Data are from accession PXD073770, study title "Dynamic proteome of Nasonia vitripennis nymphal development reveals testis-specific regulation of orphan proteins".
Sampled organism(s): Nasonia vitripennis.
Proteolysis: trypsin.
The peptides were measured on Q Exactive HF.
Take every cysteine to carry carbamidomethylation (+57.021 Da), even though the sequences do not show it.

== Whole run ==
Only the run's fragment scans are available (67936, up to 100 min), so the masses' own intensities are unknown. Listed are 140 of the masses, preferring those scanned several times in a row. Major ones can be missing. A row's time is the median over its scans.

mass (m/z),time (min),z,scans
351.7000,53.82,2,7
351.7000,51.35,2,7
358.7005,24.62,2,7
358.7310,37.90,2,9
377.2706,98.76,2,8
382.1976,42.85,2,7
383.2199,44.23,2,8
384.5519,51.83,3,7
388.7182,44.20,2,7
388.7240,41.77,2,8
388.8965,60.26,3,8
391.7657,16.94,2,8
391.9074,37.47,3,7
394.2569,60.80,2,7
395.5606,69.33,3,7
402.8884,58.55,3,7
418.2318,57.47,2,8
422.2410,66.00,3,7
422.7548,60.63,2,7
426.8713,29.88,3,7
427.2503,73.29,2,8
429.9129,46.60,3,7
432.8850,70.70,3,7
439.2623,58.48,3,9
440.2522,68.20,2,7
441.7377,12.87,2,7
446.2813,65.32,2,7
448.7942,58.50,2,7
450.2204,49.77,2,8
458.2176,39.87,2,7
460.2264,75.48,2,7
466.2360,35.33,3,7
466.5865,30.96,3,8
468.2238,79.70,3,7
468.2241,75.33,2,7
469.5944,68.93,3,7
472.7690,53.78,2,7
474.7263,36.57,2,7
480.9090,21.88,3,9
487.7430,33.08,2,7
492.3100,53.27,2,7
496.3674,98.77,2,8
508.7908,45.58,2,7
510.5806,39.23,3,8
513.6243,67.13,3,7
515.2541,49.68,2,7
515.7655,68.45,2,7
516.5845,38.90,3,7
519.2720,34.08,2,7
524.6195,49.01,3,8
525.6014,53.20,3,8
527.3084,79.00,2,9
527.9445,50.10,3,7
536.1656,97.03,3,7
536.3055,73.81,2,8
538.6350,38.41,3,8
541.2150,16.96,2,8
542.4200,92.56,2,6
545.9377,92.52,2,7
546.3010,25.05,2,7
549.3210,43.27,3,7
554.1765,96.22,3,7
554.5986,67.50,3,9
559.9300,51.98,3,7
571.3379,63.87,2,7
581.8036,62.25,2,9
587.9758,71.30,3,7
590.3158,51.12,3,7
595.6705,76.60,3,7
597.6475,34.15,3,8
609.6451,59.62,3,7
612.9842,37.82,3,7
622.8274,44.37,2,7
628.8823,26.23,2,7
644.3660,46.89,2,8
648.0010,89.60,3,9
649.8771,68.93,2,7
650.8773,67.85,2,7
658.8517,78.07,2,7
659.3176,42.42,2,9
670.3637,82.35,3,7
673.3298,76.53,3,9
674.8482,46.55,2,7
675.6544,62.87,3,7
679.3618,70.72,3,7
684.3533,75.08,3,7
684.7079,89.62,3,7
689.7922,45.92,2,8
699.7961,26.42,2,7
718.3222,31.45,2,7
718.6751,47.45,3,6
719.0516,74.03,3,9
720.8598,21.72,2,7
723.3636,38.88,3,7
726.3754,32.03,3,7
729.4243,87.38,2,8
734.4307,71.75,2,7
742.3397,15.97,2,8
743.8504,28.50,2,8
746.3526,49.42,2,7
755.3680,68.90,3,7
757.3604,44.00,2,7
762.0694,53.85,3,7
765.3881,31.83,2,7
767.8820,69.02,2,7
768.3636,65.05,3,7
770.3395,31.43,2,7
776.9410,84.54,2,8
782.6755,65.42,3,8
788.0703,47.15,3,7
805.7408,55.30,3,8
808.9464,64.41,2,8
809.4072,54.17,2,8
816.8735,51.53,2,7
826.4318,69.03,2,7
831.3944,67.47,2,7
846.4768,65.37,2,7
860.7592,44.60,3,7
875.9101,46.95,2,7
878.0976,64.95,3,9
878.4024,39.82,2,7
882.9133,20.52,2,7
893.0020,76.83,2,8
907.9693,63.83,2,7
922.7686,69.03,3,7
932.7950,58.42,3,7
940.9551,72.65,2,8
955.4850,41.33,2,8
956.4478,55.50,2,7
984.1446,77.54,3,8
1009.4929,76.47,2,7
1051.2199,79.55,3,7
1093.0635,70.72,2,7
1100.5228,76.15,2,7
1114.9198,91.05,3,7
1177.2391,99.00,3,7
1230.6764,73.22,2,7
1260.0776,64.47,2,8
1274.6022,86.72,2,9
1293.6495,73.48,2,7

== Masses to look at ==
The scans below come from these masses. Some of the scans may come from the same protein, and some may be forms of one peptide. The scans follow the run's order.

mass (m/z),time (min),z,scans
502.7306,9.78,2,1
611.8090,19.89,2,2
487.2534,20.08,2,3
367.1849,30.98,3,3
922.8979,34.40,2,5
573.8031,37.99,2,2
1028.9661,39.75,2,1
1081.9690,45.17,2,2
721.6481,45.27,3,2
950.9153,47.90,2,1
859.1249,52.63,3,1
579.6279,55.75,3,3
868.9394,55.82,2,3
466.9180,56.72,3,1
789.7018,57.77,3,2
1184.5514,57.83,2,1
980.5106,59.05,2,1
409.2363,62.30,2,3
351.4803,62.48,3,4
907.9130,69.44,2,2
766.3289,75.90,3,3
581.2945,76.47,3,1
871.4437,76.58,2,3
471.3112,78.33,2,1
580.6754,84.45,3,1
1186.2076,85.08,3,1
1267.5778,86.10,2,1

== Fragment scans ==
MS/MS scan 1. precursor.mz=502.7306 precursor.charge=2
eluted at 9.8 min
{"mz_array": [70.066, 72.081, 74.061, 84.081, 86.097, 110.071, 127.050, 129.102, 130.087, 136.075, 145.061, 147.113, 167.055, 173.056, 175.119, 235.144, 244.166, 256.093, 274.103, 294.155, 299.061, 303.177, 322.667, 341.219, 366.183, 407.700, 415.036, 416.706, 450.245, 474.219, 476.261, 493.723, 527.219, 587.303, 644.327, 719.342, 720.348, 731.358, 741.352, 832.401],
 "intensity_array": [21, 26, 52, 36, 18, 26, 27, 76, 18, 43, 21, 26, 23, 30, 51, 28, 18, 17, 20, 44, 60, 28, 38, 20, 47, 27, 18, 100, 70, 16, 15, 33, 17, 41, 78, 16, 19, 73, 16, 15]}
Interpretation: GDTSGHFQR
Est. probability: 0.99
Annotation: y7++ = 416.706, y5 = 644.327, y6 = 731.358, y3 = 450.245, immonium T = 74.061, y1 = 175.119, y6++ = 366.183, y4++ = 294.155, y4 = 587.303, y5++ = 322.667, p-H2O++ = 493.723, b2 = 173.056, y2 = 303.177, y7-H2O++ = 407.700, immonium H = 110.071, a2 = 145.061, b3 = 274.103, b3-H2O = 256.093, y8++ = 474.219, y7 = 832.401

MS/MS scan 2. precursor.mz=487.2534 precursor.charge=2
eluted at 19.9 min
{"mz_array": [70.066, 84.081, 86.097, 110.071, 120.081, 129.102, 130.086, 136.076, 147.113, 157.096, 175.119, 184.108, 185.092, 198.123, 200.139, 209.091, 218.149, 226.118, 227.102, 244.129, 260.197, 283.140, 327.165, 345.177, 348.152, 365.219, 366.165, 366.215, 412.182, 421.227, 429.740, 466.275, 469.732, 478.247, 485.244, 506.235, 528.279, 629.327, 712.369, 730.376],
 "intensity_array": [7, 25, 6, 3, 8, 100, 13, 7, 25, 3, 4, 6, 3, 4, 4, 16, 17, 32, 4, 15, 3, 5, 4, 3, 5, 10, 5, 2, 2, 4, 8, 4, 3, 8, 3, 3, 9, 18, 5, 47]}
Interpretation: DKTTYFAK
Est. probability: 0.99
Annotation: y1-H2O = 129.102, y6 = 730.376, b2-H2O = 226.118, y1 = 147.113, immonium K-NH3 = 84.081, y5 = 629.327, y2 = 218.149, b2 = 244.129, y1-NH3 = 130.086, y3 = 365.219, y4 = 528.279, p-H2O++ = 478.247, immonium F = 120.081, y7++ = 429.740, immonium Y = 136.076, y6-H2O = 712.369, internal TTY-H2O = 348.152, internal TTY = 366.165, y7-NH3++ = 421.227, b2-NH3 = 227.102, y2-H2O = 200.139, b3-H2O = 327.165, b3 = 345.177

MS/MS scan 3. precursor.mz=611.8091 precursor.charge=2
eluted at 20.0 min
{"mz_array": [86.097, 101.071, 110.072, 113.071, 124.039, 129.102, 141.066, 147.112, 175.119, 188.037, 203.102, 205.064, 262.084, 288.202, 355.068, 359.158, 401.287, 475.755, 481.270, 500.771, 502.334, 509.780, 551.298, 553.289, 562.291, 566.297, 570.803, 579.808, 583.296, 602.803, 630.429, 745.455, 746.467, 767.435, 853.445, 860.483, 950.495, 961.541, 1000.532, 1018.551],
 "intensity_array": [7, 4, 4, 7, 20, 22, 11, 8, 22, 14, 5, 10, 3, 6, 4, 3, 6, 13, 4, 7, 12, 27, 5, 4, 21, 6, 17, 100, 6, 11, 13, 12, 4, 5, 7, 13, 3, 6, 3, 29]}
Interpretation: GM(ox)GTDDKTLIR
Est. probability: 0.99
Annotation: p-CH4SO++ = 579.808, y9 = 1018.551, y9++ = 509.780, y1 = 175.119, y5 = 630.429, y7 = 860.483, y4 = 502.334, y6 = 745.455, b2-CH4SO = 141.066, p-H2O++ = 602.803, b2 = 205.064, immonium L/I = 86.097, y9-H2O++ = 500.771, y10++ = 583.296, y2 = 288.202, y3 = 401.287, y10-CH4SO++ = 551.298, y8++ = 481.270, b3 = 262.084, internal DDK = 359.158, y9-H2O = 1000.532

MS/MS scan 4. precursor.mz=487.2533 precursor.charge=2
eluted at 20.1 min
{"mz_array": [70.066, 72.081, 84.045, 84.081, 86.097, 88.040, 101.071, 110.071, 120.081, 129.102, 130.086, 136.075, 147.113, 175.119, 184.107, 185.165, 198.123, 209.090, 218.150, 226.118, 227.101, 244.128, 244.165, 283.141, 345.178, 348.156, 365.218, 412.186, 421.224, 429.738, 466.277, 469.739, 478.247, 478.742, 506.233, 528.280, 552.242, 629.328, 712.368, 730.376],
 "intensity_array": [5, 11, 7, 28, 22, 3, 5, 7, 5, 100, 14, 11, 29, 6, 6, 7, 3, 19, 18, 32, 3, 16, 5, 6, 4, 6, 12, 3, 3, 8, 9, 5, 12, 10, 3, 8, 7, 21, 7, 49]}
Same precursor as scan 2 and at about the same time. Recurring here: scan 2's b3, y1, y2, y3, y4, y5, y6 and y7++.
Interpretation: DKTTYFAK
Est. probability: 0.99
Annotation: y1-H2O = 129.102, y6 = 730.376, b2-H2O = 226.118, y1 = 147.113, immonium K-NH3 = 84.081, y5 = 629.328, y2 = 218.150, b2 = 244.128, y1-NH3 = 130.086, p-H2O++ = 478.247, y3 = 365.218, immonium Y = 136.075, p-NH3++ = 478.742, y4 = 528.280, y7++ = 429.738, y6-H2O = 712.368, immonium F = 120.081, b3 = 345.178, b2-NH3 = 227.101, y7-NH3++ = 421.224, a1 = 88.040, internal TYF = 412.186

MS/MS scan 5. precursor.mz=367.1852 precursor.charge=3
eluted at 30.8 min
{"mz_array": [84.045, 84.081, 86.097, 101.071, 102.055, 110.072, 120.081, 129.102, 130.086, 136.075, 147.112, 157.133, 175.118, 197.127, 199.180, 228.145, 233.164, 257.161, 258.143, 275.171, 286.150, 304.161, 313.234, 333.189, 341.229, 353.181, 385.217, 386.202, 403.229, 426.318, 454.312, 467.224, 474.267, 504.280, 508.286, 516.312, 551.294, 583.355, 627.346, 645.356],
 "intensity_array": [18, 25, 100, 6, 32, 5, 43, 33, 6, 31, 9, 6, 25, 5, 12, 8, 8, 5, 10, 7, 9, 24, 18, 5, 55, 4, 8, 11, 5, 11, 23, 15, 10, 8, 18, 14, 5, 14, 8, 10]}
Interpretation: KIFDEYER
Est. probability: 0.99
Annotation: immonium L/I = 86.097, immonium F = 120.081, immonium E = 102.055, immonium Y = 136.075, y1 = 175.118, immonium K-NH3 = 84.081, y2 = 304.161, immonium E-H2O = 84.045, y3 = 467.224, y2-H2O = 286.150, b4 = 504.280
Another precursor seems to contribute: RALIELQQK (3+, m/z 366.89): y1 = 147.112, b2 = 228.145, y2 = 275.171, b3 = 341.229, y3 = 403.229, b4 = 454.312, y4 = 516.312, b5 = 583.355, y5 = 645.356

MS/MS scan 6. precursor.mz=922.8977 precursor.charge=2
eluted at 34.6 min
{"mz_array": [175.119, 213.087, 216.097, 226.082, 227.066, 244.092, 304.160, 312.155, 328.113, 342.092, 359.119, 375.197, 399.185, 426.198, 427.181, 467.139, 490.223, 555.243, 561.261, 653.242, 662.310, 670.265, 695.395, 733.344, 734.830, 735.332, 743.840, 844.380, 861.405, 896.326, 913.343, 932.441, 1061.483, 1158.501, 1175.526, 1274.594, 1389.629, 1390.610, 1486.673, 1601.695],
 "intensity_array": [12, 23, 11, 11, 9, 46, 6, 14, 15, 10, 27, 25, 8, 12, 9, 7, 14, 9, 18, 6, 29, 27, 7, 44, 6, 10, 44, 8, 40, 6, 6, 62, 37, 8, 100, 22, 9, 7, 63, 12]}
Interpretation: NEDPDVNEAQATADAER
Est. probability: 0.99
Annotation: y11 = 1175.526, y14 = 1486.673, y9 = 932.441, b2 = 244.092, y7 = 733.344, y14++ = 743.840, y8 = 861.405, y10 = 1061.483, y6 = 662.310, b6 = 670.265, b3 = 359.119, y3 = 375.197, internal DP = 213.087, y12 = 1274.594, y5 = 561.261, internal DPD = 328.113, y4 = 490.223, internal PDV = 312.155, y15 = 1601.695, internal PDVN = 426.198, y1 = 175.119, b2-H2O = 226.082, a2 = 216.097, y14-NH3++ = 735.332, b3-NH3 = 342.092, y13 = 1389.629, internal PDVNE = 555.243, internal DPDV = 427.181, b2-NH3 = 227.066, y8-NH3 = 844.380, y11-NH3 = 1158.501, b8 = 913.343, b6-NH3 = 653.242, y2 = 304.160, b8-NH3 = 896.326, y14-H2O++ = 734.830

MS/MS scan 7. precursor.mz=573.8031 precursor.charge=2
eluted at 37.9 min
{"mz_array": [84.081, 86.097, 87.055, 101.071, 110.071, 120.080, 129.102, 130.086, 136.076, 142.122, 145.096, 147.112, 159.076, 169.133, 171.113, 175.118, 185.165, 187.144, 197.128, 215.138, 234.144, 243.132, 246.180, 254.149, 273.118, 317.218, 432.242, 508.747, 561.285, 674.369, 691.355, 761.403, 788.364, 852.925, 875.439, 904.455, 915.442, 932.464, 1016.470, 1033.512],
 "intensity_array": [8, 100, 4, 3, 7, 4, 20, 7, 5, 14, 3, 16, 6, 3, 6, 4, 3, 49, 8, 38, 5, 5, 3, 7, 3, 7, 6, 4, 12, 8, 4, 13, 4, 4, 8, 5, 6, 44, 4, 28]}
Interpretation: ITGNSIEDAVK
Est. probability: 0.99
Annotation: immonium L/I = 86.097, a2 = 187.144, y9 = 932.464, b2 = 215.138, y10 = 1033.512, y1-H2O = 129.102, y1 = 147.112, y7 = 761.403, y5 = 561.285, y8 = 875.439, y6 = 674.369, immonium K-NH3 = 84.081, b2-H2O = 197.128, y1-NH3 = 130.086, b3-H2O = 254.149, y3 = 317.218, y4 = 432.242, y9-NH3 = 915.442, internal AV = 171.113, internal TG = 159.076, internal IE = 243.132, y10-NH3++ = 508.747, immonium N = 87.055, internal TGN = 273.118, y2 = 246.180

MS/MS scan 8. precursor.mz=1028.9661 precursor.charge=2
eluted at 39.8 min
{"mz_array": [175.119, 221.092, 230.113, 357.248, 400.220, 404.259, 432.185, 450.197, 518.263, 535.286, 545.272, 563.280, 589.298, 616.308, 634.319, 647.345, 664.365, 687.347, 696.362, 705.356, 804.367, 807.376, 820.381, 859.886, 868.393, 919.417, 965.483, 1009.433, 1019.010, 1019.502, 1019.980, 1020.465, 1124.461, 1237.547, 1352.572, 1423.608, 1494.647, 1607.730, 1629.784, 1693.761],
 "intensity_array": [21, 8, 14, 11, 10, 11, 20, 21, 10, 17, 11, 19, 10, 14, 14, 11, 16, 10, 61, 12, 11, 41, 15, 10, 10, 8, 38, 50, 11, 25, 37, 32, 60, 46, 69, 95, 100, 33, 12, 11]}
Interpretation: YGTQLAADIDSDCGGETKR
Est. probability: 0.99
Annotation: y14 = 1494.647, y13 = 1423.608, y12 = 1352.572, y10 = 1124.461, y9 = 1009.433, y11 = 1237.547, y7 = 807.376, y15 = 1607.730, b4 = 450.197, y1 = 175.119, b4-H2O = 432.185, b5 = 563.280, a5 = 535.286, b8 = 820.381, internal TQ = 230.113, b6-H2O = 616.308, b6 = 634.319, b7 = 705.356, y6 = 647.345, b5-H2O = 545.272, y3 = 404.259, y15++ = 804.367, b7-H2O = 687.347, internal GTQL = 400.220, y16++ = 868.393, y16-NH3++ = 859.886, b2 = 221.092

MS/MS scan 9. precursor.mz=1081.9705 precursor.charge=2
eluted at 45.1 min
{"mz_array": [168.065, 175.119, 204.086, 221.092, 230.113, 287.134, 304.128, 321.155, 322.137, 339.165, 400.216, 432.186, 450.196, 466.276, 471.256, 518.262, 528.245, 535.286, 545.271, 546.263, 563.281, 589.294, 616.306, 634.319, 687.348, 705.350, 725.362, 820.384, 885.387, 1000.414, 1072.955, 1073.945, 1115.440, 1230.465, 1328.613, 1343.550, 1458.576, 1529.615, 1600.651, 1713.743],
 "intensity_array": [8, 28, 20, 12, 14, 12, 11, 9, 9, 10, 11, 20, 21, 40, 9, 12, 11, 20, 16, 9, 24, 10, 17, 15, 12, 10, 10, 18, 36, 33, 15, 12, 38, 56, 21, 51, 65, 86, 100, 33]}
Interpretation: YGTQLAADIDDDCSGDYKR
Est. probability: 0.99
Annotation: y14 = 1600.651, y13 = 1529.615, y12 = 1458.576, y10 = 1230.465, y11 = 1343.550, y3 = 466.276, y9 = 1115.440, y7 = 885.387, y15 = 1713.743, y8 = 1000.414, y1 = 175.119, b5 = 563.281, b4 = 450.196, a5 = 535.286, b4-H2O = 432.186, b8 = 820.384, b6-H2O = 616.306, b5-H2O = 545.271, p-H2O++ = 1072.955, b6 = 634.319, internal TQ = 230.113, internal GTQ = 287.134, b2 = 221.092, b7-H2O = 687.348, b3-H2O = 304.128, internal GTQL = 400.216, b7 = 705.350, y6 = 725.362, b3 = 322.137

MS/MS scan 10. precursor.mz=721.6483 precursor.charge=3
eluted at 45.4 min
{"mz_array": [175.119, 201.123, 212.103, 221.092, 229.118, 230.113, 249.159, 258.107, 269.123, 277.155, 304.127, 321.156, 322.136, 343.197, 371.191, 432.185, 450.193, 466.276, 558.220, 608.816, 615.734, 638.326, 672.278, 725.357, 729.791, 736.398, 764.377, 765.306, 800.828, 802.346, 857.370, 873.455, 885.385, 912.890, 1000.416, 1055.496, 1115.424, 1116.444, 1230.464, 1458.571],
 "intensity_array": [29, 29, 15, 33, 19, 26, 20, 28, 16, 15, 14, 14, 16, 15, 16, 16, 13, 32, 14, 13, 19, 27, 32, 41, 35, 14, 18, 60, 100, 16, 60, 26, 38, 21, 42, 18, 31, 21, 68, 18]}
The same neutral mass as scan 9, at another charge and at about the same time. Shared peaks include that scan's y1, y3, y6, y7, y8, y9, y10 and y12.
Interpretation: YGTQLAADIDDDCSGDYKR
Est. probability: 0.99
Annotation: y14++ = 800.828, y10 = 1230.464, y15++ = 857.370, y13++ = 765.306, y8 = 1000.416, y6 = 725.357, y7 = 885.385, y12++ = 729.791, b2 = 221.092, y3 = 466.276, y11++ = 672.278, y9 = 1115.424, y1 = 175.119, internal DI-CO = 201.123, internal AAD = 258.107, y5 = 638.326, internal TQ = 230.113, y16-NH3++ = 912.890, y10++ = 615.734, internal DI = 229.118, y12 = 1458.571, internal LAAD = 371.191, b3 = 322.136, b4-H2O = 432.185, internal TQL = 343.197, internal TQ-H2O = 212.103, y9++ = 558.220, b3-H2O = 304.127, b4 = 450.193

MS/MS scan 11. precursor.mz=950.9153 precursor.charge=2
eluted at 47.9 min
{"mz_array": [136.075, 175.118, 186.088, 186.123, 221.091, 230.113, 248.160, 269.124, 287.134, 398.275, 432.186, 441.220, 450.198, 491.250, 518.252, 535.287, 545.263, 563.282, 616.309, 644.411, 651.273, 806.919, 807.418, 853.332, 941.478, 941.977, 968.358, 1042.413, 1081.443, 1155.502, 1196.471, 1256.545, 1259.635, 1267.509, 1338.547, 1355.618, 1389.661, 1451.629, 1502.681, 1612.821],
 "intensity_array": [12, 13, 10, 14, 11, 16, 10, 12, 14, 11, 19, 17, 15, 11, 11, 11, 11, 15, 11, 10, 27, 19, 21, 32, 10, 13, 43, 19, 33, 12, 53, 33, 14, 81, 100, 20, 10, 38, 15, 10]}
Compared with scan 8, this peptide measures about 156.10 Da lighter. Shared peaks include that scan's b2, b4 and b5. Shifted by that mass: scan 8's y3 to 248.160 (y2 here), y6 to 491.250 (y5 here), y7 to 651.273 (y6 here), y9 to 853.332 (y8 here), y10 to 968.358 (y9 here).
Interpretation: YGTQLAADIDSDCGGETK
Est. probability: 0.99
Annotation: y13 = 1338.547, y12 = 1267.509, y11 = 1196.471, y9 = 968.358, y14 = 1451.629, y10 = 1081.443, y8 = 853.332, y6 = 651.273, b4-H2O = 432.186, internal TQ = 230.113, b5 = 563.282, b4 = 450.198, internal GTQ = 287.134, immonium Y = 136.075, internal GTQ-H2O = 269.124, a5 = 535.287, b6-H2O = 616.309, y5 = 491.250, b2 = 221.091, y2 = 248.160
Another precursor seems to contribute: GKVLFVTINADDADHER (2+, m/z 950.48): y1 = 175.118, b2 = 186.123, b4 = 398.275, y3 = 441.220, b6 = 644.411, y9 = 1042.413, y10 = 1155.502, y11 = 1256.545, y12 = 1355.618, y13 = 1502.681

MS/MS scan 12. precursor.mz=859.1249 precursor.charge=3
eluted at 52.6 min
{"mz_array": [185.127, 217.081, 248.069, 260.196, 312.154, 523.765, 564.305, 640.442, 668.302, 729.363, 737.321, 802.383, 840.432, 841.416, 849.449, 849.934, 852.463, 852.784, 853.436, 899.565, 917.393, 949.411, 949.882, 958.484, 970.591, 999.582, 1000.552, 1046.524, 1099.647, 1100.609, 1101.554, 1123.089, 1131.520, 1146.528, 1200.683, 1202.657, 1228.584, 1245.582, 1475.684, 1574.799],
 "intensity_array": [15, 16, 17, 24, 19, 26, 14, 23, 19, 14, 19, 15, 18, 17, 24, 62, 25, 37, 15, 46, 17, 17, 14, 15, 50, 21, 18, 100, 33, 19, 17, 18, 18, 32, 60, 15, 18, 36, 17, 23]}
Interpretation: unknown

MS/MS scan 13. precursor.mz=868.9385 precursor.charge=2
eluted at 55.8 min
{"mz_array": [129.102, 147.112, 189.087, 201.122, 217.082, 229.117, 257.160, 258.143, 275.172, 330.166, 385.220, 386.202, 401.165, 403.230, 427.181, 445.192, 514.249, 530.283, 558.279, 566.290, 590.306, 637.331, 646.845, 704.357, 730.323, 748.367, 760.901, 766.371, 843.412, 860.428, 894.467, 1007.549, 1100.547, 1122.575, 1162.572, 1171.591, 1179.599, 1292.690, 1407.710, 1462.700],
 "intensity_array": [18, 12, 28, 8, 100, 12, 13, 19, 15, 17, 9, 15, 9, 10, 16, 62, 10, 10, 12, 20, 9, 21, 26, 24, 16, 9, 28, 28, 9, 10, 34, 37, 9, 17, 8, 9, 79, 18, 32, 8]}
Interpretation: SEIDLGDIKEAYQQK
Est. probability: 0.99
Annotation: b2 = 217.082, y10 = 1179.599, b4 = 445.192, y8 = 1007.549, y7 = 894.467, y12 = 1407.710, a2 = 189.087, y6 = 766.371, y13++ = 760.901, y11++ = 646.845, y12++ = 704.357, y5 = 637.331, y4 = 566.290, y2-NH3 = 258.143, y1-H2O = 129.102, y11 = 1292.690, b3 = 330.166, y9 = 1122.575, b4-H2O = 427.181, b7 = 730.323, y2 = 275.172, y3-NH3 = 386.202, y2-H2O = 257.160, b5 = 558.279, internal ID = 229.117, y1 = 147.112, y3 = 403.230, p-NH3++ = 860.428, a5 = 530.283, b8 = 843.412, y3-H2O = 385.220, b10 = 1100.547, y10++ = 590.306, b11 = 1171.591, internal DLGD = 401.165, y6-H2O = 748.367, y10-NH3 = 1162.572, b13 = 1462.700, internal ID-CO = 201.122

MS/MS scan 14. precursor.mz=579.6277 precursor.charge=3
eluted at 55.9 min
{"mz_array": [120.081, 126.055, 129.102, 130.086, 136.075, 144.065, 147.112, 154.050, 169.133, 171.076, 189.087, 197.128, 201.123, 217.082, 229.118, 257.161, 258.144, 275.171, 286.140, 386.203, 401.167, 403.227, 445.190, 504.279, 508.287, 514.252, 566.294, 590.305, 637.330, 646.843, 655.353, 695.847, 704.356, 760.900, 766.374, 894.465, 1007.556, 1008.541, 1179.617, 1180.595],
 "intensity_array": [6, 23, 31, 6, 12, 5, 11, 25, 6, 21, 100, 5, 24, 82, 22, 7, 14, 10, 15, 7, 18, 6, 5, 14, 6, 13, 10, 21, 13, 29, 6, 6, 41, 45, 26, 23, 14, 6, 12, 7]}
Same neutral mass as scan 13, in a different charge state and at about the same time. Shared peaks include that scan's y6, y7, y8, y10, y10++, y11++, y12++ and y13++.
Interpretation: SEIDLGDIKEAYQQK
Est. probability: 0.99
Annotation: a2 = 189.087, b2 = 217.082, y13++ = 760.900, y12++ = 704.356, y1-H2O = 129.102, y11++ = 646.843, y6 = 766.374, internal ID-CO = 201.123, y7 = 894.465, internal ID = 229.118, y10++ = 590.305, internal DLGD = 401.167, internal DLG = 286.140, y8++ = 504.279, y8 = 1007.556, y2-NH3 = 258.144, y5 = 637.330, y10 = 1179.617, immonium Y = 136.075, y1 = 147.112, y4 = 566.294, y2 = 275.171, y3-NH3 = 386.203, y2-H2O = 257.161, y12-NH3++ = 695.847, y3 = 403.227, y1-NH3 = 130.086, b4 = 445.190

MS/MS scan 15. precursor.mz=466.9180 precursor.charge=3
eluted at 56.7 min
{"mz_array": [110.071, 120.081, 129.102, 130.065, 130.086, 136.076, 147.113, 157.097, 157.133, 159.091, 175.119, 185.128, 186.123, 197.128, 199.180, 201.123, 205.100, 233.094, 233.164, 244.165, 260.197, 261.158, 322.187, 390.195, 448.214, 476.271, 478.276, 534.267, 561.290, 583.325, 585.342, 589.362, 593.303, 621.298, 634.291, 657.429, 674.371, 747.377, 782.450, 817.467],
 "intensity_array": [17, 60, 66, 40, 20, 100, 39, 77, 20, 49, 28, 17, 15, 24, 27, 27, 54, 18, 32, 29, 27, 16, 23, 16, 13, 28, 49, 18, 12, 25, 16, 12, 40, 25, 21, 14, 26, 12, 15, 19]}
Interpretation: TMYGKDLISELK picked at isotope +1
Est. probability: 0.99
Annotation: immonium Y = 136.076, y1-H2O = 129.102, a2 = 205.100, y1 = 147.113, y4 = 476.271, y2 = 260.197, y10++ = 583.325, y1-NH3 = 130.086, y7 = 817.467, b2 = 233.094, y5 = 589.362

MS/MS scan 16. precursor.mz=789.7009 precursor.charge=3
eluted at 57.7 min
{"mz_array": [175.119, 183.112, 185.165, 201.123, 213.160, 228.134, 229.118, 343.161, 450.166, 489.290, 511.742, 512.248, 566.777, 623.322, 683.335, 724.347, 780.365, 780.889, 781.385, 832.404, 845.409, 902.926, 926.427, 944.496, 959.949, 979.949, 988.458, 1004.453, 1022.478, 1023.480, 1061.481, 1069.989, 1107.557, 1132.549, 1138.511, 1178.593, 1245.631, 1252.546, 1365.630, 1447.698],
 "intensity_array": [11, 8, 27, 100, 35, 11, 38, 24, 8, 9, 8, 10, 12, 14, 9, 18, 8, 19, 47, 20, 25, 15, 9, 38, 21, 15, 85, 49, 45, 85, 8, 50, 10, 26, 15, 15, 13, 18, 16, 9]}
Interpretation: DLYGNDLESDIKGDTSGHFQR
Est. probability: 0.98
Annotation: a2 = 201.123, y18++ = 988.458, y19++ = 1069.989, y9 = 1004.453, b2 = 229.118, y10 = 1132.549, y15++ = 845.409, internal NDL = 343.161, y17++ = 959.949, y7 = 832.404, y13++ = 724.347, y16++ = 902.926, y18-NH3++ = 979.949, y11++ = 623.322, y11 = 1245.631, y10++ = 566.777, y1 = 175.119, y13 = 1447.698, y19-NH3++ = 1061.481

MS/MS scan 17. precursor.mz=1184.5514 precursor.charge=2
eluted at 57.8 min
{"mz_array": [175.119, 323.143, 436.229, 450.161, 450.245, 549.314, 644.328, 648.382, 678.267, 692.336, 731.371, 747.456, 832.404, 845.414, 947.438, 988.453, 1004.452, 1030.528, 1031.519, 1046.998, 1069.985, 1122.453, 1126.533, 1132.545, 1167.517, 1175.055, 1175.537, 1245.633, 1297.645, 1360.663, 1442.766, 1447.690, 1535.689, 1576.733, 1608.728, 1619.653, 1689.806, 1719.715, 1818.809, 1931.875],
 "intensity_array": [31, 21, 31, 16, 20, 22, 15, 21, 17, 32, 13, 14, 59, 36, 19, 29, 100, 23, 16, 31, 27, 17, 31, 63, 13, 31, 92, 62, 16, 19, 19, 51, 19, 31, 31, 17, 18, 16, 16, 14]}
Interpretation: DLYGNDLESDIKGDTSGHFQR picked at isotope +1
Est. probability: 0.99
Annotation: y9 = 1004.452, p-NH3++ = 1175.537, y10 = 1132.545, y11 = 1245.633, y7 = 832.404, y13 = 1447.690, y15++ = 845.414, p-H2O++ = 1175.055, y14 = 1576.733, y1 = 175.119, y20++ = 1126.533, y18++ = 988.453, y19++ = 1069.985, y3 = 450.245, y12 = 1360.663, b14 = 1535.689, y8 = 947.438, y15 = 1689.806, b6 = 678.267, b10 = 1122.453, internal YGND = 450.161, y5 = 644.328, y6 = 731.371

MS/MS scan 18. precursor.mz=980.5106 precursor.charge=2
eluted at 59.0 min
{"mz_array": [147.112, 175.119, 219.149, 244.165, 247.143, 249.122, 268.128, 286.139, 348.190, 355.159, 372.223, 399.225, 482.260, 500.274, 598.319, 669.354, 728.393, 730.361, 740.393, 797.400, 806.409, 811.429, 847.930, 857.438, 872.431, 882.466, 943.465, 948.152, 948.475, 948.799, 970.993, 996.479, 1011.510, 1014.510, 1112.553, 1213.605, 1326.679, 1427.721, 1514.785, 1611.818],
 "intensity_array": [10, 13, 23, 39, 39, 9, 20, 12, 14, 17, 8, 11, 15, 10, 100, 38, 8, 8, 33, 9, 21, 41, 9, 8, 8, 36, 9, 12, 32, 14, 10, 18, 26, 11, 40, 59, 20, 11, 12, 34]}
Interpretation: unassigned

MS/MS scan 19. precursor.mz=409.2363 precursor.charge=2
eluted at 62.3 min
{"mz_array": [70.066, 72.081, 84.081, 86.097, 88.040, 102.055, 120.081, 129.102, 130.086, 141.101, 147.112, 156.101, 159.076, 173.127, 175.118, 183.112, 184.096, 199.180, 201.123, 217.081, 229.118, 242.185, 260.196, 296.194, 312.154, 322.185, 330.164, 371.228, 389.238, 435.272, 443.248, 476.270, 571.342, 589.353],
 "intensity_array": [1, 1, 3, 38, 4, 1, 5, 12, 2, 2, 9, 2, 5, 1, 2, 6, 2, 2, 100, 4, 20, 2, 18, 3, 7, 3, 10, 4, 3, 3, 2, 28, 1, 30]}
Interpretation: DLISELK
Est. probability: 0.99
Annotation: a2 = 201.123, immonium L/I = 86.097, y5 = 589.353, y4 = 476.270, b2 = 229.118, y2 = 260.196, y1-H2O = 129.102, internal ISE = 330.164, y1 = 147.112, internal ISE-H2O = 312.154, y3-H2O = 371.228, a1 = 88.040, internal SE = 217.081, immonium K-NH3 = 84.081, y3 = 389.238, y1-NH3 = 130.086, internal LISE = 443.248, y2-H2O = 242.185, immonium E = 102.055, y5-H2O = 571.342

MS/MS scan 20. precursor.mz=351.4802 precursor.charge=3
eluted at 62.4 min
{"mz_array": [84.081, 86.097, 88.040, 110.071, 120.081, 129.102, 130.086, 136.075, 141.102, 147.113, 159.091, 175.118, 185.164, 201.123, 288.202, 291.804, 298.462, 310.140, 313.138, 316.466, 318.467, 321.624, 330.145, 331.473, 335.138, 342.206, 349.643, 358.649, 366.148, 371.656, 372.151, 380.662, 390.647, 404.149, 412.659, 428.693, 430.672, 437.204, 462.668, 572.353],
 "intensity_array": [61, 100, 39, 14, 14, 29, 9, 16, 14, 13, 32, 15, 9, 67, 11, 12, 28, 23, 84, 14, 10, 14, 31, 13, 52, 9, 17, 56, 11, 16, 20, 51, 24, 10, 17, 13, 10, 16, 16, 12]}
Interpretation: unknown

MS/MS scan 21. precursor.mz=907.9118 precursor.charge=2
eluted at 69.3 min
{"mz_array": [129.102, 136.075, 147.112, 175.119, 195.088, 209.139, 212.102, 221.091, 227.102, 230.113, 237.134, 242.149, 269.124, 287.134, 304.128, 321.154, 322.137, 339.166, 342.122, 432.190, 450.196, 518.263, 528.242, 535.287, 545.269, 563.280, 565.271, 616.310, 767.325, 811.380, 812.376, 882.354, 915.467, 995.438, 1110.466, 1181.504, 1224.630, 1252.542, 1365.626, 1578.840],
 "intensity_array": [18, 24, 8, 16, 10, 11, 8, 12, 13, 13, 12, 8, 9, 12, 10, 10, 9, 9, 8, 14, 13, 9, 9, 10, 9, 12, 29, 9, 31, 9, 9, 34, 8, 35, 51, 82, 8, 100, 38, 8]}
Interpretation: YGTQLAADIDSDFGGER
Est. probability: 0.99
Annotation: y12 = 1252.542, y11 = 1181.504, y10 = 1110.466, y13 = 1365.626, y9 = 995.438, y8 = 882.354, y7 = 767.325, y5 = 565.271, immonium Y = 136.075, y1 = 175.119, b4-H2O = 432.190, internal TQ = 230.113, b4 = 450.196, b2 = 221.091, b5 = 563.280, y2-NH3 = 287.134, a5 = 535.287, b3-H2O = 304.128, b6-H2O = 616.310, b5-H2O = 545.269, b3 = 322.137, internal QL = 242.149, internal TQ-H2O = 212.102

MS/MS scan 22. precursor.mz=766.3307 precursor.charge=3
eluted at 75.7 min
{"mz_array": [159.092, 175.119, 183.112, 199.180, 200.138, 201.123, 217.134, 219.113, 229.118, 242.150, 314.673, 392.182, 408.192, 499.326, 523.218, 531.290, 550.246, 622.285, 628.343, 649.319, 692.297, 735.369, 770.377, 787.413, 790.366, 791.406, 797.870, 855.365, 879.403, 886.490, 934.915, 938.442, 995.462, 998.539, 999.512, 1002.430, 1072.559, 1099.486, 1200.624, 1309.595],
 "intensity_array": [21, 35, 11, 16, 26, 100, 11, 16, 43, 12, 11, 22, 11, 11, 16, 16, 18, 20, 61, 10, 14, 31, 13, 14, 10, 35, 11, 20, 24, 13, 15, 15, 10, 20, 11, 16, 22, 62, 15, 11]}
Interpretation: none found

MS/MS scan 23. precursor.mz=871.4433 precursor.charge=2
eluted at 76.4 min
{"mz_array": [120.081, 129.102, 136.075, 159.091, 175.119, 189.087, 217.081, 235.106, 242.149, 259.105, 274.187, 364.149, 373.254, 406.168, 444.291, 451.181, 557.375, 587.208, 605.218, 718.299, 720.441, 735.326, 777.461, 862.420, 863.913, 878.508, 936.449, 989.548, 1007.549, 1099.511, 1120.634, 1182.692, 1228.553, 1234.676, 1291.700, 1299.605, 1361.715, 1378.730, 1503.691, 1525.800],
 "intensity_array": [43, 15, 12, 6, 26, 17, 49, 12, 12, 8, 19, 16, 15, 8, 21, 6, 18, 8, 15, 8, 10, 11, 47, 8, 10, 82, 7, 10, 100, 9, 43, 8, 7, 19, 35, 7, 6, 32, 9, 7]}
Interpretation: SEFSGNLETGYLAVVR
Est. probability: 0.99
Annotation: y9 = 1007.549, y8 = 878.508, b2 = 217.081, y7 = 777.461, y10 = 1120.634, immonium F = 120.081, y12 = 1291.700, y13 = 1378.730, y1 = 175.119, y4 = 444.291, y2 = 274.187, y11 = 1234.676, y5 = 557.375, a2 = 189.087, b3 = 364.149, y3 = 373.254, b6-NH3 = 605.218, immonium Y = 136.075, internal FS = 235.106, b7 = 735.326, y9-H2O = 989.548, y6 = 720.441, b7-NH3 = 718.299, internal FSGN = 406.168, internal SGN = 259.105, y14 = 1525.800, b4 = 451.181

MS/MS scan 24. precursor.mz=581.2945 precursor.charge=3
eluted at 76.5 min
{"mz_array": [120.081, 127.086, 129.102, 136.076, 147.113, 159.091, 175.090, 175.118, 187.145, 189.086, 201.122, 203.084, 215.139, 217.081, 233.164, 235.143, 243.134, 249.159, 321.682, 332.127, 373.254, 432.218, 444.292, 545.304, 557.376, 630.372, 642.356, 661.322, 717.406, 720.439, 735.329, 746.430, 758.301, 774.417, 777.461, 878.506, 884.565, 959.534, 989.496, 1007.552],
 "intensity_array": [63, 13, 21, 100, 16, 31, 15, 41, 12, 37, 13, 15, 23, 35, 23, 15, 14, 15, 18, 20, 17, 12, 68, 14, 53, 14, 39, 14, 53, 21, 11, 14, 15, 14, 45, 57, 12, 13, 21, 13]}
Same neutral mass as scan 23, in a different charge state and at about the same time. Shared peaks include scan 23's y1, y3, y4, y5, y6, y7, y8 and y9.
Interpretation: SEFSGNLETGYLAVVR
Est. probability: 0.99
Annotation: immonium Y = 136.076, y4 = 444.292, immonium F = 120.081, y8 = 878.506, y5 = 557.376, y7 = 777.461, y1 = 175.118, a2 = 189.086, b2 = 217.081, internal LE-CO = 215.139, y6 = 720.439, y3 = 373.254, internal LE = 243.134, y9 = 1007.552, b7 = 735.329

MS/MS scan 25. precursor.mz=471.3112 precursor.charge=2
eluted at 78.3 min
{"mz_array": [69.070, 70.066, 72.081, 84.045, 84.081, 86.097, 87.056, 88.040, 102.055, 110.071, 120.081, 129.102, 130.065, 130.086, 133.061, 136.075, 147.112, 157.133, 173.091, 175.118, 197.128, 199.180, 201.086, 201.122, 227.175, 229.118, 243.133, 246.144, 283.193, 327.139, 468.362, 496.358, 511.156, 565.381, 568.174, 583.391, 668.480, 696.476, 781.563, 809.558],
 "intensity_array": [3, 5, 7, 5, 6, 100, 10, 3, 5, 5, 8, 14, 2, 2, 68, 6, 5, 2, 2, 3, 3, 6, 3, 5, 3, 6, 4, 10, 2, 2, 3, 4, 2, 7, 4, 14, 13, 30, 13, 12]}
Interpretation: RLLISLLN
Est. probability: 0.98
Annotation: immonium L/I = 86.097, y1 = 133.061, b6 = 696.476, b5 = 583.391, a6 = 668.480, a7 = 781.563, b7 = 809.558, immonium N = 87.056, y2 = 246.144, b5-H2O = 565.381, internal LL-CO = 199.180, y2-NH3 = 229.118, internal IS = 201.122, b4 = 496.358, internal LL = 227.175, a4 = 468.362, b5-H2O++ = 283.193

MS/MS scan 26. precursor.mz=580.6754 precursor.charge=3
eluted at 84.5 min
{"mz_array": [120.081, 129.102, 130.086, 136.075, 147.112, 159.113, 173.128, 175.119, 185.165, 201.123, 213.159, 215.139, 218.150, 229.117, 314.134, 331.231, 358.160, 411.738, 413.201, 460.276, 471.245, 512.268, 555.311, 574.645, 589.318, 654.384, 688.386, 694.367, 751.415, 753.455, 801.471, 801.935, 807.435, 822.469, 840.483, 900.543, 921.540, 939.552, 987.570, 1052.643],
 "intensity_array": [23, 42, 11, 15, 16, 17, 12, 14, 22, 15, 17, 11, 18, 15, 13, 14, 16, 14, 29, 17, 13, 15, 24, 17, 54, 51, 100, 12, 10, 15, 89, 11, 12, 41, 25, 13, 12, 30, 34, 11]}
Interpretation: KLPSEVVSVIVEELAK
Est. probability: 0.99
Annotation: y6 = 688.386, y7 = 801.471, y5 = 589.318, b6 = 654.384, y1-H2O = 129.102, b8-H2O = 822.469, y9 = 987.570, b9 = 939.552, internal PSEV = 413.201, b8 = 840.483, b5 = 555.311, internal VI-CO = 185.165, y2 = 218.150, internal VI = 213.159, y4 = 460.276, internal VEE = 358.160, y1 = 147.112, y2-NH3 = 201.123, internal PSEVV = 512.268, b7 = 753.455, internal EV = 229.117, b8-H2O++ = 411.738, y3 = 331.231, internal IVEE = 471.245, internal PSE = 314.134, y8 = 900.543, b9-H2O = 921.540, y1-NH3 = 130.086, b10 = 1052.643

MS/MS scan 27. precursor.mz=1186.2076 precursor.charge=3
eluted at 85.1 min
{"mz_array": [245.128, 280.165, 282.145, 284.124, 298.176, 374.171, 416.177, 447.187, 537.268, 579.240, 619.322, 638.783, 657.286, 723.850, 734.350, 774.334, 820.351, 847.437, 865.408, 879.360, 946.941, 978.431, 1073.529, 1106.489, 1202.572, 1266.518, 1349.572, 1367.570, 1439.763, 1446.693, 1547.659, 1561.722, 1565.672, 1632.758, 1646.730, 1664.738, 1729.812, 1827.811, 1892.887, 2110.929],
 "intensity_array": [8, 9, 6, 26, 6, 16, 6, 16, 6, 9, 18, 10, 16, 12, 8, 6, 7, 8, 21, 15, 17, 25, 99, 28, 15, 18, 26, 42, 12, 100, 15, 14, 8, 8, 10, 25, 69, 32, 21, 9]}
Interpretation: (ac)-SASQYYHVQCTPTVYPADPFEPELDAEMLR
Est. probability: 0.99
Annotation: y12 = 1446.693, y9 = 1073.529, y15 = 1729.812, b11 = 1367.570, b15 = 1827.811, b9 = 1106.489, internal PAD = 284.124, b14 = 1664.738, b8 = 978.431, y15++ = 865.408, y16 = 1892.887, b10 = 1266.518, y5 = 619.322, y16++ = 946.941, internal PADPFE = 657.286, internal YPAD = 447.187, internal PFE = 374.171, y10 = 1202.572, b13-H2O = 1547.659, b7 = 879.360, y13 = 1561.722, y12++ = 723.850, b14-H2O = 1646.730, internal PTV-H2O = 280.165, b18 = 2110.929, b5 = 579.240, internal PF = 245.128, y14 = 1632.758, y6 = 734.350, b13 = 1565.672, y7 = 847.437, y9++ = 537.268, internal PTV = 298.176, b13-H2O++ = 774.334, b4 = 416.177

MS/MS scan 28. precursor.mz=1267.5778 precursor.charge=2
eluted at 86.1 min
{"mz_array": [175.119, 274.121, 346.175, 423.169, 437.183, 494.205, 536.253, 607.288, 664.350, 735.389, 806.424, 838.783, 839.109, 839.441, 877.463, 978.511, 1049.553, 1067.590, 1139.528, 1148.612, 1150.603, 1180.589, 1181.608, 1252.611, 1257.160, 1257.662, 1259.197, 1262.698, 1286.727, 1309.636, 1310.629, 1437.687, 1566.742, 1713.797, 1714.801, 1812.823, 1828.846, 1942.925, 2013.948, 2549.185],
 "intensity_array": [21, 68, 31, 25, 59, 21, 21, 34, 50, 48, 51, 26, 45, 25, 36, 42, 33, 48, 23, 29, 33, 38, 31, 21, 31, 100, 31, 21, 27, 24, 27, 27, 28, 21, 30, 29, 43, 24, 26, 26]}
Interpretation: not identified

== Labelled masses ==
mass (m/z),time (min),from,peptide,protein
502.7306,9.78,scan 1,GDTSGHFQR,Annexin (A0A7M7QYY0)
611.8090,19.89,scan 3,GM(ox)GTDDKTLIR,Annexin (A0A7M7QYY0)
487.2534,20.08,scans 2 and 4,DKTTYFAK,Annexin (A0A7M7QYY0)
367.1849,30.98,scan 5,KIFDEYER,Annexin (A0A7M7QYY0)
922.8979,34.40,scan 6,NEDPDVNEAQATADAER,Annexin (A0A7M7QYY0)
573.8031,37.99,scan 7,ITGNSIEDAVK,Annexin (A0A7M7QYY0)
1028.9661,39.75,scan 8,YGTQLAADIDSDCGGETKR,Annexin (A0A7M7QYY0)
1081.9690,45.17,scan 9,YGTQLAADIDDDCSGDYKR,a variant or close relative of Annexin (A0A7M7QYY0)
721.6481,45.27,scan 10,YGTQLAADIDDDCSGDYKR,a variant or close relative of Annexin (A0A7M7QYY0)
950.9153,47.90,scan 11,YGTQLAADIDSDCGGETK,Annexin (A0A7M7QYY0)
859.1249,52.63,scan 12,unknown,-
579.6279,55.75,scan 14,SEIDLGDIKEAYQQK,Annexin (A0A7M7QYY0)
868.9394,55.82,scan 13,SEIDLGDIKEAYQQK,Annexin (A0A7M7QYY0)
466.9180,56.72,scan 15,TMYGKDLISELK picked at isotope +1,Annexin (A0A7M7QYY0)
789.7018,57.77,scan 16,DLYGNDLESDIKGDTSGHFQR,Annexin (A0A7M7QYY0)
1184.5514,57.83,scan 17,DLYGNDLESDIKGDTSGHFQR picked at isotope +1,Annexin (A0A7M7QYY0)
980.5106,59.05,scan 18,unknown,-
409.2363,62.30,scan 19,DLISELK,Annexin (A0A7M7QYY0)
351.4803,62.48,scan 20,unknown,-
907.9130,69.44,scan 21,YGTQLAADIDSDFGGER,a variant or close relative of Annexin (A0A7M7QYY0)
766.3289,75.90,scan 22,unknown,-
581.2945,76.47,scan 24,SEFSGNLETGYLAVVR,Annexin (A0A7M7QYY0)
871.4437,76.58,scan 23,SEFSGNLETGYLAVVR,Annexin (A0A7M7QYY0)
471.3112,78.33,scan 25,RLLISLLN,Annexin (A0A7M7QYY0)
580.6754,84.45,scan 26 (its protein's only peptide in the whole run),KLPSEVVSVIVEELAK,Vacuolar protein-sorting-associated protein 25 (A0A7M7T7R1) (rests on one peptide)
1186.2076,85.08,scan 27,(ac)-SASQYYHVQCTPTVYPADPFEPELDAEMLR,Annexin (A0A7M7QYY0)
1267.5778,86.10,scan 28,unknown,-

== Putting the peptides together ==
- Scans 1, 2, 3, 4, 5, 6, 7, 8, 9, 10, 11, 13, 14, 15, 16, 17, 19, 21, 23, 24, 25 and 27: 17 peptides of Annexin (100113566, A0A7M7QYY0) or of its close relatives.